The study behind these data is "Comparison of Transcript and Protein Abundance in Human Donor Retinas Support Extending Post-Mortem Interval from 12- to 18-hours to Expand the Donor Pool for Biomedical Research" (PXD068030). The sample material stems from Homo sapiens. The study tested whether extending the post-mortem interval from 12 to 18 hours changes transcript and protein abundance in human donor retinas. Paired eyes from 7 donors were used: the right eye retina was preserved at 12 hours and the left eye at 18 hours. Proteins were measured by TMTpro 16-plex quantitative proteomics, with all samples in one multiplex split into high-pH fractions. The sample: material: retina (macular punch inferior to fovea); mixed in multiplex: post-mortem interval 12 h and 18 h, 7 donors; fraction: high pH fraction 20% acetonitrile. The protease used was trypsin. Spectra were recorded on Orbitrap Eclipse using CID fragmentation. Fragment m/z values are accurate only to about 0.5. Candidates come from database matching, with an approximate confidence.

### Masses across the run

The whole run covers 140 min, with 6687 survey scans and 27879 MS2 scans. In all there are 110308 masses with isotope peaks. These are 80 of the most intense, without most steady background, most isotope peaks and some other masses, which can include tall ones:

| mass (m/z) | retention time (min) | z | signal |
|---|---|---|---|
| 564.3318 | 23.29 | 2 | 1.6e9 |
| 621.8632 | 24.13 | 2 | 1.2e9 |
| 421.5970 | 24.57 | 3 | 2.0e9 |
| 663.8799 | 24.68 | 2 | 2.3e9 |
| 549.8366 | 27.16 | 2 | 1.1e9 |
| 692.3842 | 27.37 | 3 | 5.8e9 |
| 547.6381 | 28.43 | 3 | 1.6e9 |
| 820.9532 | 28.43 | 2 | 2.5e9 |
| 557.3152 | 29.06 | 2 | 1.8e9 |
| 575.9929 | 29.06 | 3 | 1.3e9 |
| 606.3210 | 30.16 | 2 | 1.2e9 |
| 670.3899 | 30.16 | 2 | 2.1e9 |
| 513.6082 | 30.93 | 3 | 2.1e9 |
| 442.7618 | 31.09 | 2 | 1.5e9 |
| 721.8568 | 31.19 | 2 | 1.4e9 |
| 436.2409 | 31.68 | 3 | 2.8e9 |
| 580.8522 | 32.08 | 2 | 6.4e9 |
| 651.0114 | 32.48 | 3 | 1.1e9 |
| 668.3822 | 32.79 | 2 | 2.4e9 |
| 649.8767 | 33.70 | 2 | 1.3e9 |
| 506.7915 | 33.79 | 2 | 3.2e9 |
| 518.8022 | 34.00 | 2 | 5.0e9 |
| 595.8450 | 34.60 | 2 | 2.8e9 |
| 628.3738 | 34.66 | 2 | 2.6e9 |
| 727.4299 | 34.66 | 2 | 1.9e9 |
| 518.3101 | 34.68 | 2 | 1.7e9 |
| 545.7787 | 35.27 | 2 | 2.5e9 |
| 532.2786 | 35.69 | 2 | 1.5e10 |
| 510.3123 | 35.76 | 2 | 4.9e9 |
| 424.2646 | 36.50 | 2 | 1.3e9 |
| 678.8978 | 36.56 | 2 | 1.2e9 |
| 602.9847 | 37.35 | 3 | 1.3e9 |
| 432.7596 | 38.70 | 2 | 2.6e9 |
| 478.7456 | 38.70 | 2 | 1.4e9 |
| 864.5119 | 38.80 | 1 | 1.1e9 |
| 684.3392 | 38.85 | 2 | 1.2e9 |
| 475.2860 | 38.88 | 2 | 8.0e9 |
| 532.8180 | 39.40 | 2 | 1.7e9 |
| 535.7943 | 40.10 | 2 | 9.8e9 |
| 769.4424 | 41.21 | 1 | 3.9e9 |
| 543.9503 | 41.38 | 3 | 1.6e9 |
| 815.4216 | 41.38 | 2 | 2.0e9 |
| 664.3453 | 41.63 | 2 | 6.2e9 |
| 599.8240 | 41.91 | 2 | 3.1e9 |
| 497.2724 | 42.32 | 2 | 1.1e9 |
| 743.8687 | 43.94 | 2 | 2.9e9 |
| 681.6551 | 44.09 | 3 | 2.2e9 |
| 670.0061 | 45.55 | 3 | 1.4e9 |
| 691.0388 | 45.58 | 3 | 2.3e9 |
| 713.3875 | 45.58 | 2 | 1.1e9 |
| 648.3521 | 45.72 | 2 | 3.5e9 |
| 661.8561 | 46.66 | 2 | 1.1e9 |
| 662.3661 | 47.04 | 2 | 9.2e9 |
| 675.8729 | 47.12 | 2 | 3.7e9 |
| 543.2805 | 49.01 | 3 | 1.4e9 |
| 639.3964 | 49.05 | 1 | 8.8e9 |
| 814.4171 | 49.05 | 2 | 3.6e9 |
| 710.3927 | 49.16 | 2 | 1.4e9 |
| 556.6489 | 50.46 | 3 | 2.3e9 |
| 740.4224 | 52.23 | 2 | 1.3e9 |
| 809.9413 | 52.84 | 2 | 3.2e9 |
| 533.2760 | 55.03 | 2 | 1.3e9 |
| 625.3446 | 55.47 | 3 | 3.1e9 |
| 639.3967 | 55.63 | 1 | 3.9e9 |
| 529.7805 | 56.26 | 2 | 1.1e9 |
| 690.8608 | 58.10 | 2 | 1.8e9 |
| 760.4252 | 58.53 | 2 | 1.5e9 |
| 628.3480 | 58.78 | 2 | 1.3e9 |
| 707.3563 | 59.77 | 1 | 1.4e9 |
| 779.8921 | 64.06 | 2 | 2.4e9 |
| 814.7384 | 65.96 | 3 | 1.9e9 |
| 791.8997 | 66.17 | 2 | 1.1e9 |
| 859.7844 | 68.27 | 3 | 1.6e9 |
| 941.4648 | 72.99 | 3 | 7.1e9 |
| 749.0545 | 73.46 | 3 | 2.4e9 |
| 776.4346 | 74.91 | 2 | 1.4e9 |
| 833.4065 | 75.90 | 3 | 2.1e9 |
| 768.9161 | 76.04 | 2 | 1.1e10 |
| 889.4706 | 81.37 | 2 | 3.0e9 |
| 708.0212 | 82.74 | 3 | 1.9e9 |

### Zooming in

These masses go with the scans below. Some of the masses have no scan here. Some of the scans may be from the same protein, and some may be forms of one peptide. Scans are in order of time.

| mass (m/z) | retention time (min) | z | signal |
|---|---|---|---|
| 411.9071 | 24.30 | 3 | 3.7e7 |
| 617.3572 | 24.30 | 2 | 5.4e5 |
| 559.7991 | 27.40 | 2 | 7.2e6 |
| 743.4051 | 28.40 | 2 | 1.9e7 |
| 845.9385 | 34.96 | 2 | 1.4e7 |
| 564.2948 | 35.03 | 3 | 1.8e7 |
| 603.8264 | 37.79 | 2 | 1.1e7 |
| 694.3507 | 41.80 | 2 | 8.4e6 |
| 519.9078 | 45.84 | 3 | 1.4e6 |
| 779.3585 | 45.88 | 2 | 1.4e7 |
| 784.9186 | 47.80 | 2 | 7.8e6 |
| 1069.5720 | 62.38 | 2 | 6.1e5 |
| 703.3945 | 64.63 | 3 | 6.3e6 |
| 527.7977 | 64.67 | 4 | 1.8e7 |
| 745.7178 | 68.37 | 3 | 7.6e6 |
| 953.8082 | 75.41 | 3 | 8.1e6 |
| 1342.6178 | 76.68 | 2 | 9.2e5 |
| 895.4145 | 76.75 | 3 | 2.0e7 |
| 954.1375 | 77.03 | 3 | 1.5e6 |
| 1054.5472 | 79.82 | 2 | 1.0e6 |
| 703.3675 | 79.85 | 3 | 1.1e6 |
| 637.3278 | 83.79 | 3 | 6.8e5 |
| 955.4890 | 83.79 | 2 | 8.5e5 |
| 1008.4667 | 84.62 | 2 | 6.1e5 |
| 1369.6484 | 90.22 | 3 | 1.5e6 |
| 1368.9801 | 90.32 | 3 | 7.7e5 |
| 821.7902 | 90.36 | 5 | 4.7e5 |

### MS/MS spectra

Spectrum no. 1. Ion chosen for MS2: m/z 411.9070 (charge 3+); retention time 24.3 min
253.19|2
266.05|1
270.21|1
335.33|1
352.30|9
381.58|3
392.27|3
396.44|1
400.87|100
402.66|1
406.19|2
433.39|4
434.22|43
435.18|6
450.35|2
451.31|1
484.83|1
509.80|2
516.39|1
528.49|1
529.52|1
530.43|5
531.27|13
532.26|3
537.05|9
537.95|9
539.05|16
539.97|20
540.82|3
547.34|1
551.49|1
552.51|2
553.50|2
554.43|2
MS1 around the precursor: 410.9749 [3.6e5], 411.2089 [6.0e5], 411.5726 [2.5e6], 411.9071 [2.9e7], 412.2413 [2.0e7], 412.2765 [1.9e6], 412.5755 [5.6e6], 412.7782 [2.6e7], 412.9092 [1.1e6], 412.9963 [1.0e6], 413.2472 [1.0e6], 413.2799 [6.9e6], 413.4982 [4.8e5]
Fragment assignments: 531.27 -> y4, 352.30 -> b3 2+, 450.35 -> b5 2+, 530.43 -> b6 2+, 400.87 -> y6 2+ or b4 2+, 434.22 -> y3 or b1, 532.26 -> y4 13C
Assignment: [TMTpro]-EIRPVC[Carbamidomethyl]R (98%)
From: Spliceosome RNA helicase DDX39B (DDX39B, Q13838)

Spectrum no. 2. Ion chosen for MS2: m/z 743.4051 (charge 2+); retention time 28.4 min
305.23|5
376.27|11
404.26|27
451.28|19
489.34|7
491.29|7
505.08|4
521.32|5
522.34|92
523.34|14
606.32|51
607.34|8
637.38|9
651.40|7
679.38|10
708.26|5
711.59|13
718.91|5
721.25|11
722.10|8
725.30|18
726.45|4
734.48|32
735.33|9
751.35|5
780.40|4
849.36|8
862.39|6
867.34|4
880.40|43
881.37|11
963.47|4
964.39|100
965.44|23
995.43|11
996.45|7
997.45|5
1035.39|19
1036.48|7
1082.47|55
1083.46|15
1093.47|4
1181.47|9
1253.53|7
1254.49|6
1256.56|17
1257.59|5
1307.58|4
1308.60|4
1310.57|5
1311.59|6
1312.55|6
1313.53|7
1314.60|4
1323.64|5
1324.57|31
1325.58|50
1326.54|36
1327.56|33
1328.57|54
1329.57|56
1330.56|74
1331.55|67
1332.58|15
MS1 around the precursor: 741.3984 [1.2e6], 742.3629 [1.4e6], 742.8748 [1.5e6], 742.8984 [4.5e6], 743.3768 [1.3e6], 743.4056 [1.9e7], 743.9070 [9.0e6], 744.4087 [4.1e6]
Fragment assignments: 451.28 -> y1, 522.34 -> y2, 637.38 -> y3, 751.35 -> y4, 880.40 -> y5, 995.43 -> y6, 1082.47 -> y7, 404.26 -> b1, 491.29 -> b2, 606.32 -> b3, 849.36 -> b5, 964.39 -> b6, 1035.39 -> b7, 862.39 -> y5-H2O, 376.27 -> a1, 734.48 -> p-H2O 2+, 523.34 -> y2 13C, 607.34 -> b3 13C, 881.37 -> y5 13C, 965.44 -> b6 13C, 996.45 -> y6 13C, 1036.48 -> b7 13C, 1083.46 -> y7 13C
Assignment: [TMTpro]-VSDENDAK[TMTpro] (99%)
From: Spliceosome RNA helicase DDX39B (DDX39B, Q13838) (or a close relative)

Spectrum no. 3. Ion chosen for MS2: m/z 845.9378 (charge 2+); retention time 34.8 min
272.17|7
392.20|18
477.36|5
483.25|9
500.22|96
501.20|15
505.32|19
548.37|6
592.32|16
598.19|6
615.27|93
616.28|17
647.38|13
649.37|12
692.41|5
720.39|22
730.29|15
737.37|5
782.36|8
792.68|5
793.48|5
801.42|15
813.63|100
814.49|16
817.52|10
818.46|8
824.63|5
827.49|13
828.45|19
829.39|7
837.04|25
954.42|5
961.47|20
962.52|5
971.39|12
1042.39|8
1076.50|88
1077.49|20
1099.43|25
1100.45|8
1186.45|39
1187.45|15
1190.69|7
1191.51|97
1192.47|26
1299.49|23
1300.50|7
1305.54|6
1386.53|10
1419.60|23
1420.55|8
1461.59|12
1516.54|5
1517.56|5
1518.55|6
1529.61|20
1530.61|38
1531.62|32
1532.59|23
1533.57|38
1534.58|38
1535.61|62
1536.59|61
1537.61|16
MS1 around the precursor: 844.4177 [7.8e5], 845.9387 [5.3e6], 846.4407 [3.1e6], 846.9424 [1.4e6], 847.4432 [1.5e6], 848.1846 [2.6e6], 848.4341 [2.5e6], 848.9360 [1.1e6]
Fragment assignments: 272.17 -> y2, 500.22 -> y4, 615.27 -> y5, 730.29 -> y6, 971.39 -> y8, 1042.39 -> y9, 1099.43 -> y10, 1186.45 -> y11, 1299.49 -> y12, 392.20 -> b1, 505.32 -> b2, 592.32 -> b3, 649.37 -> b4, 720.39 -> b5, 961.47 -> b7, 1076.50 -> b8, 1191.51 -> b9, 1305.54 -> b10, 1419.60 -> b11, 1516.54 -> b12, 483.25 -> y4-NH3, 598.19 -> y5-NH3, 954.42 -> y8-NH3, 692.41 -> a5, 837.04 -> p-H2O 2+, 501.20 -> y4 13C, 616.28 -> y5 13C, 962.52 -> b7 13C, 1077.49 -> b8 13C, 1100.45 -> y10 13C, 1187.45 -> y11 13C, 1192.47 -> b9 13C, 1300.50 -> y12 13C, 1420.55 -> b11 13C, 1517.56 -> b12 13C
Assignment: [TMTpro]-SLSGAQIDDNNPR (99%)
From: Dihydropyrimidinase-related protein 1 (CRMP1, Q14194)

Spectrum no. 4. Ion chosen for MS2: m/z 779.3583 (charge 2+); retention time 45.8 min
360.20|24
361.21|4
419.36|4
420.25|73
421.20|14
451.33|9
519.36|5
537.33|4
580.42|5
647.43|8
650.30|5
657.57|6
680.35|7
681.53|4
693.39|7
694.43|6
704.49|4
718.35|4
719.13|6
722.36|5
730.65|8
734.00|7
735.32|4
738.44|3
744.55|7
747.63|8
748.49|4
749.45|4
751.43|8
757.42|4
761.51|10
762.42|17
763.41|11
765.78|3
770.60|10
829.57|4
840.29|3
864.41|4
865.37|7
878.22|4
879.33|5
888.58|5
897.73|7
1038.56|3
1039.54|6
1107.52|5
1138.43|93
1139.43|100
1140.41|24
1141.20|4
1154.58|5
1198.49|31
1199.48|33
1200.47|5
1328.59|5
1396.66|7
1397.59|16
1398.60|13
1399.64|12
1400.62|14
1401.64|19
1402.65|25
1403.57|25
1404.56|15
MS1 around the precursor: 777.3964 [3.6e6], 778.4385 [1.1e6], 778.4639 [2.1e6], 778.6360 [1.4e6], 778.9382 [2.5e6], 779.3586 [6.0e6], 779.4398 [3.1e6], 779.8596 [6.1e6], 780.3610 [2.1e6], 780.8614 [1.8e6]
Fragment assignments: 360.20 -> y3, 718.35 -> y6, 878.22 -> y7, 1138.43 -> y9, 420.25 -> b1, 680.35 -> b3, 840.29 -> b4, 1198.49 -> b7, 879.33 -> b5-H2O, 770.60 -> p-H2O 2+, 361.21 -> y3 13C, 421.20 -> b1 13C
Assignment: [TMTpro]-DPYC[Carbamidomethyl]GWDQGR (95%)
From: Semaphorin-7A (SEMA7A, O75326)

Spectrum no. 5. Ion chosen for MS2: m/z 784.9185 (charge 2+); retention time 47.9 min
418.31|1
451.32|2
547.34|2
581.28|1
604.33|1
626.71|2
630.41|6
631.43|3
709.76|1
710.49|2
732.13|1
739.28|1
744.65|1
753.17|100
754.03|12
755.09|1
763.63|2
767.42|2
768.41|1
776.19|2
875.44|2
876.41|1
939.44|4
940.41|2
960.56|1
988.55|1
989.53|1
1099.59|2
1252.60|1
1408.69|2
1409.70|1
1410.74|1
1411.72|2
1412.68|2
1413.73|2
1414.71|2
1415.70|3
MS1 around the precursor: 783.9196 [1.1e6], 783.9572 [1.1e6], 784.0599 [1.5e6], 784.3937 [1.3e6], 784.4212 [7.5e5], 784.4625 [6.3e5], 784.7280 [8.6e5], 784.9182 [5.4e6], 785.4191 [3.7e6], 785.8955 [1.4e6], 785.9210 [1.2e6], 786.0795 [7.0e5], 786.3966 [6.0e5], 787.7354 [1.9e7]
Fragment assignments: 630.41 -> y5, 939.44 -> b6, 631.43 -> y5 13C, 940.41 -> b6 13C
Assignment: [TMTpro]-M[Oxidation]EGSVDLLQTR (60%)
From: Cyclic nucleotide-gated channel alpha-1 (CNGA1, P29973), if the peptide is right

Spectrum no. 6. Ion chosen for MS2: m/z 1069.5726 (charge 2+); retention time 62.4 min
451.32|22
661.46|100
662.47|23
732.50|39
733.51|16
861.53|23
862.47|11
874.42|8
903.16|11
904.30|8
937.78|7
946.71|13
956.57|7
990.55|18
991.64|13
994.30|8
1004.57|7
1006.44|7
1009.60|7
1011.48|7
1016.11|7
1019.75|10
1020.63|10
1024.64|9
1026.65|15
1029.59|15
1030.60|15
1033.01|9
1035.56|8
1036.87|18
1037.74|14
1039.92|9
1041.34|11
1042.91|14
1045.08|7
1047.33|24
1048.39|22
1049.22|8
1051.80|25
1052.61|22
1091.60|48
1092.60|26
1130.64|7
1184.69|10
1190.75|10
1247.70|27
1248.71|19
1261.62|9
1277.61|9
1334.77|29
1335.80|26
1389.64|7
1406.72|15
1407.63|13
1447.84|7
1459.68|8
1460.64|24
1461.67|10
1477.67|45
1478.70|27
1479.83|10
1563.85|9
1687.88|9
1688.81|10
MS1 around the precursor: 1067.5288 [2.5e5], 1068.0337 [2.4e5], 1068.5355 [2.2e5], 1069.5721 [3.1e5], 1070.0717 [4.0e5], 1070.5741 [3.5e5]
Fragment assignments: 451.32 -> y1, 661.46 -> y3, 732.50 -> y4, 861.53 -> y5, 990.55 -> y6, 1091.60 -> y7, 1190.75 -> y8, 1247.70 -> y9, 1334.77 -> y10, 1447.84 -> y11, 903.16 -> y15 2+, 946.71 -> y16 2+, 1277.61 -> b13, 1406.72 -> b14, 1477.67 -> b15, 1687.88 -> b17, 874.42 -> b9-NH3, 1029.59 -> b11-H2O, 1130.64 -> b12-H2O, 1389.64 -> b14-NH3, 1459.68 -> b15-H2O, 1460.64 -> b15-NH3, 662.47 -> y3 13C, 733.51 -> y4 13C, 862.47 -> y5 13C, 991.64 -> y6 13C, 1092.60 -> y7 13C, 1248.71 -> y9 13C, 1335.80 -> y10 13C, 1407.63 -> b14 13C, 1461.67 -> b15-NH3 13C, 1478.70 -> b15 13C, 1688.81 -> b17 13C
Assignment: VFSNGADLSGVTEEAPLK[TMTpro] (99%)
From: Alpha-1-antitrypsin (SERPINA1, P01009)

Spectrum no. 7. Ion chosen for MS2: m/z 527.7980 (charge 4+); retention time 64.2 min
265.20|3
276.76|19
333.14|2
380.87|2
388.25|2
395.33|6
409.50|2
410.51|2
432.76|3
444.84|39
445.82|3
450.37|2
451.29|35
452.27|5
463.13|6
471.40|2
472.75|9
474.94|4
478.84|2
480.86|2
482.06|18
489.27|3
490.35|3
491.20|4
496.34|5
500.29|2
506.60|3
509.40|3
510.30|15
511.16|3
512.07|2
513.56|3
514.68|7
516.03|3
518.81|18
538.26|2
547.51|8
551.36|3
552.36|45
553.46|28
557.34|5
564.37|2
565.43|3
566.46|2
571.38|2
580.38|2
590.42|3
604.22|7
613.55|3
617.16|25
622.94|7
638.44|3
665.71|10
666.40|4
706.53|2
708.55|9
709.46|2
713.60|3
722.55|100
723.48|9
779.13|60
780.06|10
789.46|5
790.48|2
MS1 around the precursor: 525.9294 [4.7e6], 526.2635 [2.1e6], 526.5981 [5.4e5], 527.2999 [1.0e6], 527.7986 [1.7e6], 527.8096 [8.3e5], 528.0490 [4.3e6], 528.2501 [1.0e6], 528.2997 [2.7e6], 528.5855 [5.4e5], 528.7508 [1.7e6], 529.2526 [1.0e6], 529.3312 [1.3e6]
Fragment assignments: 451.29 -> y1, 552.36 -> y2, 276.76 -> y2 2+, 722.55 -> b12 2+, 482.06 -> b12 3+, 779.13 -> b13 2+, 452.27 -> y1 13C
Assignment: LQHLENELTHDIITK[TMTpro] (99%)
From: Alpha-1-antitrypsin (SERPINA1, P01009)

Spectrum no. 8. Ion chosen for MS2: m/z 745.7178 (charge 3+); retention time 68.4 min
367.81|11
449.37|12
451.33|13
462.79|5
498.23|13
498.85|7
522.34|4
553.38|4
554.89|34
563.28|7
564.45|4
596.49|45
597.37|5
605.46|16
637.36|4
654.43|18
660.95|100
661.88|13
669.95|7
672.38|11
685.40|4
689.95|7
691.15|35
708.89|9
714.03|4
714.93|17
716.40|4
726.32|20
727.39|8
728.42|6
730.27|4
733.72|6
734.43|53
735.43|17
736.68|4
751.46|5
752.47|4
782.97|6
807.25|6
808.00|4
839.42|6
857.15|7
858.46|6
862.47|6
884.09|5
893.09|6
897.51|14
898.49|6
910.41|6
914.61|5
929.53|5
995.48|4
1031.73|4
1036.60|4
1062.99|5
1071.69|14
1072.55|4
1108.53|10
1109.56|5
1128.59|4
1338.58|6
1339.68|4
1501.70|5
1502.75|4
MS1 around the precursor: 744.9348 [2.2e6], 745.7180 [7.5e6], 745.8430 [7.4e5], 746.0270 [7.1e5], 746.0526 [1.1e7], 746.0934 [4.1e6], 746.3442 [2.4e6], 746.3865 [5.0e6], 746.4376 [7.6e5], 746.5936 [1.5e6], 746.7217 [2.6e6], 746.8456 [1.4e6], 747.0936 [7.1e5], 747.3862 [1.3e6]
Fragment assignments: 451.33 -> y1, 522.34 -> y2, 637.36 -> y3, 734.43 -> y4, 367.81 -> y4 2+, 897.51 -> y5, 449.37 -> y5 2+, 995.48 -> b6, 498.23 -> b6 2+, 1108.53 -> b7, 554.89 -> b7 2+, 605.46 -> b8 2+, 1338.58 -> b9, 669.95 -> b9 2+, 1501.70 -> b10, 751.46 -> b10 2+, 893.09 -> b13 2+, 716.40 -> y4-H2O, 596.49 -> b8-H2O 2+, 660.95 -> b9-H2O 2+, 735.43 -> y4 13C, 898.49 -> y5 13C, 1339.68 -> b9 13C, 1502.75 -> b10 13C
Assignment: [TMTpro]-DDLM[Oxidation]EALTEYPDAK[TMTpro] (99%)
From: Cyclic nucleotide-gated channel alpha-1 (CNGA1, P29973)

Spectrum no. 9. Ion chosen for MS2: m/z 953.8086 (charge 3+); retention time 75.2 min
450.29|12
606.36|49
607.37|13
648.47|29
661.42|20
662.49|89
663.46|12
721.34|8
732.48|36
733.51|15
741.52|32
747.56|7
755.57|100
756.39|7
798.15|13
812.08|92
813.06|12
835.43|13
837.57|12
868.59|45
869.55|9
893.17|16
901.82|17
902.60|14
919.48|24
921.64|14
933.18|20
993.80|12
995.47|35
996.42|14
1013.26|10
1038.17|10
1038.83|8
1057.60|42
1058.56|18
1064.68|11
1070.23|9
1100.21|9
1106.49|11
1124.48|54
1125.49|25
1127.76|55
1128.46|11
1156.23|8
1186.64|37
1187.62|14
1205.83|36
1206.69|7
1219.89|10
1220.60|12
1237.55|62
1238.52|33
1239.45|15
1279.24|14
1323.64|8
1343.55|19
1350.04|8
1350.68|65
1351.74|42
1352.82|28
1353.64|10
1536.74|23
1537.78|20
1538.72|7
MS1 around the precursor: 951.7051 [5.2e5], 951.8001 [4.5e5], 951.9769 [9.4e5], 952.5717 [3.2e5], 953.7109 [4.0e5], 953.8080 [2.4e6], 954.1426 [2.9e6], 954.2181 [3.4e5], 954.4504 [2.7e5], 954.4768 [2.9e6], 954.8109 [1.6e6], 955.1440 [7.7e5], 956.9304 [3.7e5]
Fragment assignments: 450.29 -> y3, 606.36 -> y5, 721.34 -> y6, 835.43 -> y7, 995.47 -> y8, 1124.48 -> y9, 1237.55 -> y10, 1350.68 -> y11, 1536.74 -> y12, 837.57 -> y13 2+, 901.82 -> y14 2+, 1064.68 -> y17 2+, 1100.21 -> y18 2+, 661.42 -> b3, 732.48 -> b4, 1057.60 -> b7, 1186.64 -> b8, 1323.64 -> b9, 662.49 -> b9 2+, 755.57 -> b10 2+, 812.08 -> b11 2+, 868.59 -> b12 2+, 933.18 -> b13 2+, 1013.26 -> b14 2+, 1070.23 -> b15 2+, 1127.76 -> b16 2+, 1205.83 -> b18 2+, 1279.24 -> b19 2+, 1343.55 -> b20 2+, 1106.49 -> y9-H2O, 893.17 -> y14-H2O 2+, 607.37 -> y5 13C, 733.51 -> b4 13C, 996.42 -> y8 13C, 1058.56 -> b7 13C, 1125.49 -> y9 13C, 1187.62 -> b8 13C, 1238.52 -> y10 13C, 1351.74 -> y11 13C, 1537.78 -> y12 13C
Assignment: [TMTpro]-VQEAPIDEHWIIEC[Carbamidomethyl]NDGVFQR (99%)
From: Guanidinoacetate N-methyltransferase (GAMT, Q14353)

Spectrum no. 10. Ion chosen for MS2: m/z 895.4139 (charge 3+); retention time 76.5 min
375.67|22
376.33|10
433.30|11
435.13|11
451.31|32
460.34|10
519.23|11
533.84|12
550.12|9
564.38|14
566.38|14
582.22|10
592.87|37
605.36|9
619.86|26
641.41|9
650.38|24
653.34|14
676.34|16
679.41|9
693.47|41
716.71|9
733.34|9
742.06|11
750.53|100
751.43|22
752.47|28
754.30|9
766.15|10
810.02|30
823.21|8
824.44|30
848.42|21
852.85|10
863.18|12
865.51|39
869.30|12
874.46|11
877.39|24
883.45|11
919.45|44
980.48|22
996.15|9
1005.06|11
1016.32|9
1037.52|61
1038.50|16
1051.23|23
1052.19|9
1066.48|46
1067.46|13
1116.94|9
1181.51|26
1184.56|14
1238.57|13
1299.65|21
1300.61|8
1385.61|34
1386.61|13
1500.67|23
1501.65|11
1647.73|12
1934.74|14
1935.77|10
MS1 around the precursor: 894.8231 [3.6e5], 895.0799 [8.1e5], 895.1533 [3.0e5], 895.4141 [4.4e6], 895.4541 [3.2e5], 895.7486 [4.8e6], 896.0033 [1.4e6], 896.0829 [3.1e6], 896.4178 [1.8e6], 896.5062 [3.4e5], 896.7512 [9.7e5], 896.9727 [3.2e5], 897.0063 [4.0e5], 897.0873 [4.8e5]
Fragment assignments: 451.31 -> y1, 566.38 -> y2, 653.34 -> y3, 750.53 -> y4, 375.67 -> y4 2+, 865.51 -> y5, 980.48 -> y6, 1037.52 -> y7, 519.23 -> y7 2+, 1184.56 -> y8, 592.87 -> y8 2+, 1299.65 -> y9, 650.38 -> y9 2+, 752.47 -> y11 2+, 810.02 -> y12 2+, 883.45 -> y13 2+, 1005.06 -> y16 2+, 376.33 -> b1, 605.36 -> b4, 676.34 -> b5, 733.34 -> b6, 848.42 -> b7, 919.45 -> b8, 460.34 -> b8 2+, 1066.48 -> b9, 533.84 -> b9 2+, 1181.51 -> b10, 1238.57 -> b11, 619.86 -> b11 2+, 1385.61 -> b12, 693.47 -> b12 2+, 1500.67 -> b13, 1647.73 -> b14, 824.44 -> b14 2+, 852.85 -> b15 2+, 1934.74 -> b17, 1016.32 -> b18 2+, 874.46 -> y13-H2O 2+, 996.15 -> y16-H2O 2+, 742.06 -> b13-H2O 2+, 751.43 -> y4 13C, 1038.50 -> y7 13C, 1067.46 -> b9 13C, 1300.61 -> y9 13C, 1386.61 -> b12 13C, 1501.65 -> b13 13C, 1935.77 -> b17 13C
Assignment: [TMTpro]-AGGDAGDAFDGFDFGDDPSDK[TMTpro] (99%)
From: Fibrinogen gamma chain (FGG, P02679)

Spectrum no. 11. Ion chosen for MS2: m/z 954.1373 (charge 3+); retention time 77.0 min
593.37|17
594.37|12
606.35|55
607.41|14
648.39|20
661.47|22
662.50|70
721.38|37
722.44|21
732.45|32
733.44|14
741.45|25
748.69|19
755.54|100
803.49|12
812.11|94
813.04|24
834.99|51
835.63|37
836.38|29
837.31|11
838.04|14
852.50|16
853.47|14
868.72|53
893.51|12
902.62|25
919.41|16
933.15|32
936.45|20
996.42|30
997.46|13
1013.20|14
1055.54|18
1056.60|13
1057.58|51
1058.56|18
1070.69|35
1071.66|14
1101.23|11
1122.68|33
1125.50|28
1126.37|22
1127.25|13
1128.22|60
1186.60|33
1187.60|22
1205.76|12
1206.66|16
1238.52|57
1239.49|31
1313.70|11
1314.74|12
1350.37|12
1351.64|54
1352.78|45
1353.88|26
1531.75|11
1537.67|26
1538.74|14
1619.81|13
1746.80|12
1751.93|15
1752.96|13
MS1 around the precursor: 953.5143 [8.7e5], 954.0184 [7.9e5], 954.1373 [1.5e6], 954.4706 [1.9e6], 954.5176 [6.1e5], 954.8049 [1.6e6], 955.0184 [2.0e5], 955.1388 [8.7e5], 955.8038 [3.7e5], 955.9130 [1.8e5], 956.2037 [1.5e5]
Against scan 9, this peptide measures about 0.99 Da heavier. The peaks in common include scan 9's b12 2+, b13 2+, b14 2+, b15 2+, b16 2+, y5, y6 and y13 2+.
Fragment assignments: 606.35 -> y5, 721.38 -> y6, 836.38 -> y7, 996.42 -> y8, 1125.50 -> y9, 1238.52 -> y10, 1351.64 -> y11, 1537.67 -> y12, 838.04 -> y13 2+, 902.62 -> y14 2+, 661.47 -> b3, 732.45 -> b4, 1057.58 -> b7, 1186.60 -> b8, 662.50 -> b9 2+, 755.54 -> b10 2+, 812.11 -> b11 2+, 868.72 -> b12 2+, 933.15 -> b13 2+, 1013.20 -> b14 2+, 1070.69 -> b15 2+, 1128.22 -> b16 2+, 893.51 -> y14-H2O 2+, 607.41 -> y5 13C, 722.44 -> y6 13C, 733.44 -> b4 13C, 837.31 -> y7 13C, 997.46 -> y8 13C, 1058.56 -> b7 13C, 1126.37 -> y9 13C, 1187.60 -> b8 13C, 1239.49 -> y10 13C, 1352.78 -> y11 13C, 1538.74 -> y12 13C
Assignment: [TMTpro]-VQEAPIDEHWIIEC[Carbamidomethyl]N[Deamidated]DGVFQR (98%)
From: Guanidinoacetate N-methyltransferase (GAMT, Q14353)

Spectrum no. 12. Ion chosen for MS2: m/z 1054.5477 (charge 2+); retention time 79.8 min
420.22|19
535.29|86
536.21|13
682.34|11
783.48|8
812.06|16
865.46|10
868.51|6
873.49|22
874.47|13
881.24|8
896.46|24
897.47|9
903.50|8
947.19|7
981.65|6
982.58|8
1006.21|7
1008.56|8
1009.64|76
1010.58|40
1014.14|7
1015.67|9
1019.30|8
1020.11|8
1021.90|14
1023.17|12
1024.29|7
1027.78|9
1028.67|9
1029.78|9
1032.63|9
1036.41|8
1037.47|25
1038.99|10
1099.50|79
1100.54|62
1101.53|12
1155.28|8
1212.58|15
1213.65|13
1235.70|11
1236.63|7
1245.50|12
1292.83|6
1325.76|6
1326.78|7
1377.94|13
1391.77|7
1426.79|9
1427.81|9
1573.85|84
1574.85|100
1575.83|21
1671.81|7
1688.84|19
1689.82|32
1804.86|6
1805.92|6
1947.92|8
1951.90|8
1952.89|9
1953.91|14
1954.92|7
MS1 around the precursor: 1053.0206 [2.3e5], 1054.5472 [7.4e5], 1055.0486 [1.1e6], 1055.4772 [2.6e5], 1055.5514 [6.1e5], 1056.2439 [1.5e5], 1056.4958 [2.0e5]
Fragment assignments: 873.49 -> y8, 1099.50 -> y10, 1212.58 -> y11, 1325.76 -> y12, 1426.79 -> y13, 1573.85 -> y14, 1688.84 -> y15, 420.22 -> b1, 535.29 -> b2, 682.34 -> b3, 783.48 -> b4, 896.46 -> b5, 1009.64 -> b6, 1235.70 -> b8, 1292.83 -> b9, 1391.77 -> b10, 1804.86 -> b14, 1671.81 -> y15-NH3, 868.51 -> a5, 981.65 -> a6, 536.21 -> b2 13C, 874.47 -> y8 13C, 897.47 -> b5 13C, 1010.58 -> b6 13C, 1100.54 -> y10 13C, 1213.65 -> y11 13C, 1236.63 -> b8 13C, 1427.81 -> y13 13C, 1574.85 -> y14 13C, 1805.92 -> b14 13C
Assignment: [TMTpro]-DN[Deamidated]FTLIPEGVNGIEER (99%)
From: Dihydropyrimidinase-related protein 1 (CRMP1, Q14194)

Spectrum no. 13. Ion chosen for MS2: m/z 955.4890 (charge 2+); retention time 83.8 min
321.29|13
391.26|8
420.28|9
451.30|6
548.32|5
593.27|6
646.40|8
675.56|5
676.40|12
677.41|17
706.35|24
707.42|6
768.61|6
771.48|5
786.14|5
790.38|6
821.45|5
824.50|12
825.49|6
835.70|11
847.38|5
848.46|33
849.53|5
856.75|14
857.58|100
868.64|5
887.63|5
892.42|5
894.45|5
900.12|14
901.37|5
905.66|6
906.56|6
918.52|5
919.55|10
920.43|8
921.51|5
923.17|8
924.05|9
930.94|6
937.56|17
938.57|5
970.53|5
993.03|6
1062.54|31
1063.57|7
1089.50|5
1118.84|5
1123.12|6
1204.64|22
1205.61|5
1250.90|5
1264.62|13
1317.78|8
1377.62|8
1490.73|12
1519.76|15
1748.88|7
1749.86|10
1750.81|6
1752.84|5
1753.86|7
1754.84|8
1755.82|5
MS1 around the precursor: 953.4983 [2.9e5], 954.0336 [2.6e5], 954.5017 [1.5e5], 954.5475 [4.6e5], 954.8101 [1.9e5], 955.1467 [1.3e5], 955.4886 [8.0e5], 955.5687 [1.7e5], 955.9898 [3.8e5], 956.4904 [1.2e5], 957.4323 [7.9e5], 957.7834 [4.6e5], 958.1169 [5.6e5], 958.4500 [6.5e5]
Fragment assignments: 391.26 -> y3, 593.27 -> y5, 706.35 -> y6, 821.45 -> y7, 1062.54 -> y9, 1264.62 -> y11, 1377.62 -> y12, 1490.73 -> y13, 420.28 -> b1, 646.40 -> b3, 848.46 -> b5, 1089.50 -> b7, 1204.64 -> b8, 1317.78 -> b9, 1519.76 -> b11, 707.42 -> y6 13C, 849.53 -> b5 13C, 1063.57 -> y9 13C, 1205.61 -> b8 13C
Assignment: [TMTpro]-DLLSDLQDISDSER (99%)
From: Cyclin-dependent kinase 11A (CDK11A, Q9UQ88) (or a close relative)

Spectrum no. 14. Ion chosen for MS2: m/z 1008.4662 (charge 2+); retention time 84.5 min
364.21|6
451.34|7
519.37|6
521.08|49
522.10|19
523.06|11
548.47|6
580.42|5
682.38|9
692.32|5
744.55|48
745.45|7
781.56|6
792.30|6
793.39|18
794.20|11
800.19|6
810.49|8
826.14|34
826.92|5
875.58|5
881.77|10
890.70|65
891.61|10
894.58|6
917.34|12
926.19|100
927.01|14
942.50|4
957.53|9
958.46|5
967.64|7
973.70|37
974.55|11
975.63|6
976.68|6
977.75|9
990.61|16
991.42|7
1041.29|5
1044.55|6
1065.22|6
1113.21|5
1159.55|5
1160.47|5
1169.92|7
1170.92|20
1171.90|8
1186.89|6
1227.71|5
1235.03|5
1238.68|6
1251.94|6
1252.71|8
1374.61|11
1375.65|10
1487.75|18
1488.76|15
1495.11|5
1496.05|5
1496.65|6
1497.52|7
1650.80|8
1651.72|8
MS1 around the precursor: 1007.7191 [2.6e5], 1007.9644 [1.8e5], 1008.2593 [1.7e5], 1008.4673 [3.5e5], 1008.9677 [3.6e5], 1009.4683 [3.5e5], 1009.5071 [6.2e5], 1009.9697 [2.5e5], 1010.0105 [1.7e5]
Fragment assignments: 1497.52 -> y12, 519.37 -> b2, 682.38 -> b3, 810.49 -> b4, 957.53 -> b5, 1044.55 -> b6, 1159.55 -> b7, 1374.61 -> b9, 1487.75 -> b10, 1650.80 -> b11, 792.30 -> b4-H2O, 793.39 -> b4-NH3, 794.20 -> b4-NH3 13C, 958.46 -> b5 13C, 1375.65 -> b9 13C, 1488.76 -> b10 13C, 1651.72 -> b11 13C
Assignment: [TMTpro]-DVYQM[Oxidation]SDSQLYEAF (90%)
From: Dihydropyrimidinase-related protein 1 (CRMP1, Q14194)

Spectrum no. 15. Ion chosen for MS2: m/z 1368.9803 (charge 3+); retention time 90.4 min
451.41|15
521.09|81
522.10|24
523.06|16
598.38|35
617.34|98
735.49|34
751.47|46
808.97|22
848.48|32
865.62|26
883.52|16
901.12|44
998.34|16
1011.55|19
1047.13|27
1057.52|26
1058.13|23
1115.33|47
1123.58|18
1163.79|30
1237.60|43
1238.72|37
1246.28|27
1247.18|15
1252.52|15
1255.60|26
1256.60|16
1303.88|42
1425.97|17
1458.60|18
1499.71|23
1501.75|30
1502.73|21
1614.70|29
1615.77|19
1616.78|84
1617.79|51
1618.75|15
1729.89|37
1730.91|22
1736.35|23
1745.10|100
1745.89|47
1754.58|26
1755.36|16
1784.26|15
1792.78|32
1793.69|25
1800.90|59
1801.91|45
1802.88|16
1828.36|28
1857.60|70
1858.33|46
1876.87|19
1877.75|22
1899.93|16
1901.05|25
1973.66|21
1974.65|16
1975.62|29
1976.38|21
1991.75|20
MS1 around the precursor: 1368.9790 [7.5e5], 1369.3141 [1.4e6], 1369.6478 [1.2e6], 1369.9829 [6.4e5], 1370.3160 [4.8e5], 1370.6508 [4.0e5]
Fragment assignments: 451.41 -> y1, 598.38 -> y2, 735.49 -> y3, 848.48 -> y4, 1123.58 -> y6, 1237.60 -> y7, 1501.75 -> y9, 751.47 -> y9 2+, 1616.78 -> y10, 808.97 -> y10 2+, 1729.89 -> y11, 865.62 -> y11 2+, 1800.90 -> y12, 901.12 -> y12 2+, 1899.93 -> y13, 1057.52 -> y15 2+, 1115.33 -> y16 2+, 1246.28 -> y18 2+, 1303.88 -> y19 2+, 1745.10 -> y27 2+, 1857.60 -> y29 2+, 617.34 -> b3, 1011.55 -> b7, 1255.60 -> b9, 1499.71 -> b11, 1614.70 -> b12, 1876.87 -> b14, 1991.75 -> b15, 1047.13 -> b16 2+, 1754.58 -> b28 2+, 1163.79 -> y27 3+ or y17-H2O 2+, 1425.97 -> y21 2+ or b23-H2O 2+, 1238.72 -> y7 13C, 1256.60 -> b9 13C, 1502.73 -> y9 13C, 1615.77 -> b12 13C, 1617.79 -> y10 13C, 1730.91 -> y11 13C, 1801.91 -> y12 13C, 1877.75 -> b14 13C
Assignment: [TMTpro]-SPQPPAEEDEDDFDDTLVAIDTYNC[Carbamidomethyl]DLHFK[TMTpro] (99%)
From: Heterogeneous nuclear ribonucleoprotein U-like protein 1 (HNRNPUL1, Q9BUJ2)

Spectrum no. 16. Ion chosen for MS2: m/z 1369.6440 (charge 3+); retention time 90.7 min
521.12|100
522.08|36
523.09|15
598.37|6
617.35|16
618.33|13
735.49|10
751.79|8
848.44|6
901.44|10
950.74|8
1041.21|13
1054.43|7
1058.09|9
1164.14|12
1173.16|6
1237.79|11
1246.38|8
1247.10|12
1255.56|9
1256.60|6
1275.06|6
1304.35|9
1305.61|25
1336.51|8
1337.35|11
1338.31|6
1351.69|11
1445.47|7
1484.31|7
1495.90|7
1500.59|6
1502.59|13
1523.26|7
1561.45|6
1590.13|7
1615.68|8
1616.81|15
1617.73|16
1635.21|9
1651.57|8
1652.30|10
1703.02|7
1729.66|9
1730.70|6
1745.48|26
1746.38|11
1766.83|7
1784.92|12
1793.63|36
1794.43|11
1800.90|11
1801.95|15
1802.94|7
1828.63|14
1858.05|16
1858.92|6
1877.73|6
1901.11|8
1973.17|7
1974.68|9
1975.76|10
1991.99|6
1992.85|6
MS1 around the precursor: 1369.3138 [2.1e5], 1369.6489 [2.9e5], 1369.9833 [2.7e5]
Fragment assignments: 598.37 -> y2, 735.49 -> y3, 848.44 -> y4, 1502.59 -> y9, 751.79 -> y9 2+, 1617.73 -> y10, 1801.95 -> y12, 901.44 -> y12 2+, 1901.11 -> y13, 1058.09 -> y15 2+, 1173.16 -> y17 2+, 1247.10 -> y18 2+, 1304.35 -> y19 2+, 1745.48 -> y27 2+, 1858.05 -> y29 2+, 617.35 -> b3, 1255.56 -> b9, 1991.99 -> b15, 1828.63 -> b29 2+, 1784.92 -> y12-NH3, 1164.14 -> y27 3+ or y17-H2O 2+, 1256.60 -> b9 13C, 1802.94 -> y12 13C, 1992.85 -> b15 13C
Assignment: [TMTpro]-SPQPPAEEDEDDFDDTLVAIDTYN[Deamidated]C[Carbamidomethyl]DLHFK[TMTpro] at M+1 (90%)
From: Heterogeneous nuclear ribonucleoprotein U-like protein 1 (HNRNPUL1, Q9BUJ2)

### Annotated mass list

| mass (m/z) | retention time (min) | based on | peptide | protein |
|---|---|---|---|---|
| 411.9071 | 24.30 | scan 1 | [TMTpro]-EIRPVC[Carbamidomethyl]R | DDX39B |
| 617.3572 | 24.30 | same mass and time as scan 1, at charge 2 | [TMTpro]-EIRPVC[Carbamidomethyl]R | DDX39B |
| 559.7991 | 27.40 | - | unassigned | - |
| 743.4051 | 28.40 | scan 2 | [TMTpro]-VSDENDAK[TMTpro] | DDX39B (or a close relative) |
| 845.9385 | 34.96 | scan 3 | [TMTpro]-SLSGAQIDDNNPR | CRMP1 |
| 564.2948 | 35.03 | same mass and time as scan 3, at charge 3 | [TMTpro]-SLSGAQIDDNNPR | CRMP1 |
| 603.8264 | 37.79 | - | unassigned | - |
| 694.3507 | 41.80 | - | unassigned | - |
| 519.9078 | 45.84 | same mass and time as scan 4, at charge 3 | [TMTpro]-DPYC[Carbamidomethyl]GWDQGR | SEMA7A |
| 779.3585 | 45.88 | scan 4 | [TMTpro]-DPYC[Carbamidomethyl]GWDQGR | SEMA7A |
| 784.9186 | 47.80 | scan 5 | [TMTpro]-M[Oxidation]EGSVDLLQTR (uncertain) | CNGA1, if the peptide is right |
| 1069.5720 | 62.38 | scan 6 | VFSNGADLSGVTEEAPLK[TMTpro] | SERPINA1 |
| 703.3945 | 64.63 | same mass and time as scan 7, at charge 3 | LQHLENELTHDIITK[TMTpro] | SERPINA1 |
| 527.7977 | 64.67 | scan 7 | LQHLENELTHDIITK[TMTpro] | SERPINA1 |
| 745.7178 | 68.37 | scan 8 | [TMTpro]-DDLM[Oxidation]EALTEYPDAK[TMTpro] | CNGA1 |
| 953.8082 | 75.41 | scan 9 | [TMTpro]-VQEAPIDEHWIIEC[Carbamidomethyl]NDGVFQR | GAMT |
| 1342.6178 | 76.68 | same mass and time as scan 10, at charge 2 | [TMTpro]-AGGDAGDAFDGFDFGDDPSDK[TMTpro] | FGG |
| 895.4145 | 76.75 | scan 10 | [TMTpro]-AGGDAGDAFDGFDFGDDPSDK[TMTpro] | FGG |
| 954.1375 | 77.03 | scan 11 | [TMTpro]-VQEAPIDEHWIIEC[Carbamidomethyl]N[Deamidated]DGVFQR | GAMT |
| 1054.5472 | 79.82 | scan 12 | [TMTpro]-DN[Deamidated]FTLIPEGVNGIEER | CRMP1 |
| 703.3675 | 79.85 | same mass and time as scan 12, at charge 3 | [TMTpro]-DN[Deamidated]FTLIPEGVNGIEER | CRMP1 |
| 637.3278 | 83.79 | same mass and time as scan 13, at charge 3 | [TMTpro]-DLLSDLQDISDSER | CDK11A (or a close relative) |
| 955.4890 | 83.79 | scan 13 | [TMTpro]-DLLSDLQDISDSER | CDK11A (or a close relative) |
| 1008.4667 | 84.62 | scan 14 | [TMTpro]-DVYQM[Oxidation]SDSQLYEAF | CRMP1 |
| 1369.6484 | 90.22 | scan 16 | [TMTpro]-SPQPPAEEDEDDFDDTLVAIDTYN[Deamidated]C[Carbamidomethyl]DLHFK[TMTpro] at M+1 | HNRNPUL1 |
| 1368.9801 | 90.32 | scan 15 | [TMTpro]-SPQPPAEEDEDDFDDTLVAIDTYNC[Carbamidomethyl]DLHFK[TMTpro] | HNRNPUL1 |
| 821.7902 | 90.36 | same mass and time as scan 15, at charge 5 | [TMTpro]-SPQPPAEEDEDDFDDTLVAIDTYNC[Carbamidomethyl]DLHFK[TMTpro] | HNRNPUL1 |

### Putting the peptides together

- Scans 1 and 2: 2 peptides of Spliceosome RNA helicase DDX39B (DDX39B, Q13838). These scans cover residues 234-240 and 391-398 of its 428 residues. 1 of the peptides could also come from a close relative.
- Scans 3, 12 and 14: 3 peptides of Dihydropyrimidinase-related protein 1 (CRMP1, Q14194). These scans cover residues 172-185, 346-361 and 540-552 of its 572 residues.
- Scans 6 and 7: 2 peptides of Alpha-1-antitrypsin (SERPINA1, P01009). These scans cover residues 284-298 and 335-352 of its 418 residues.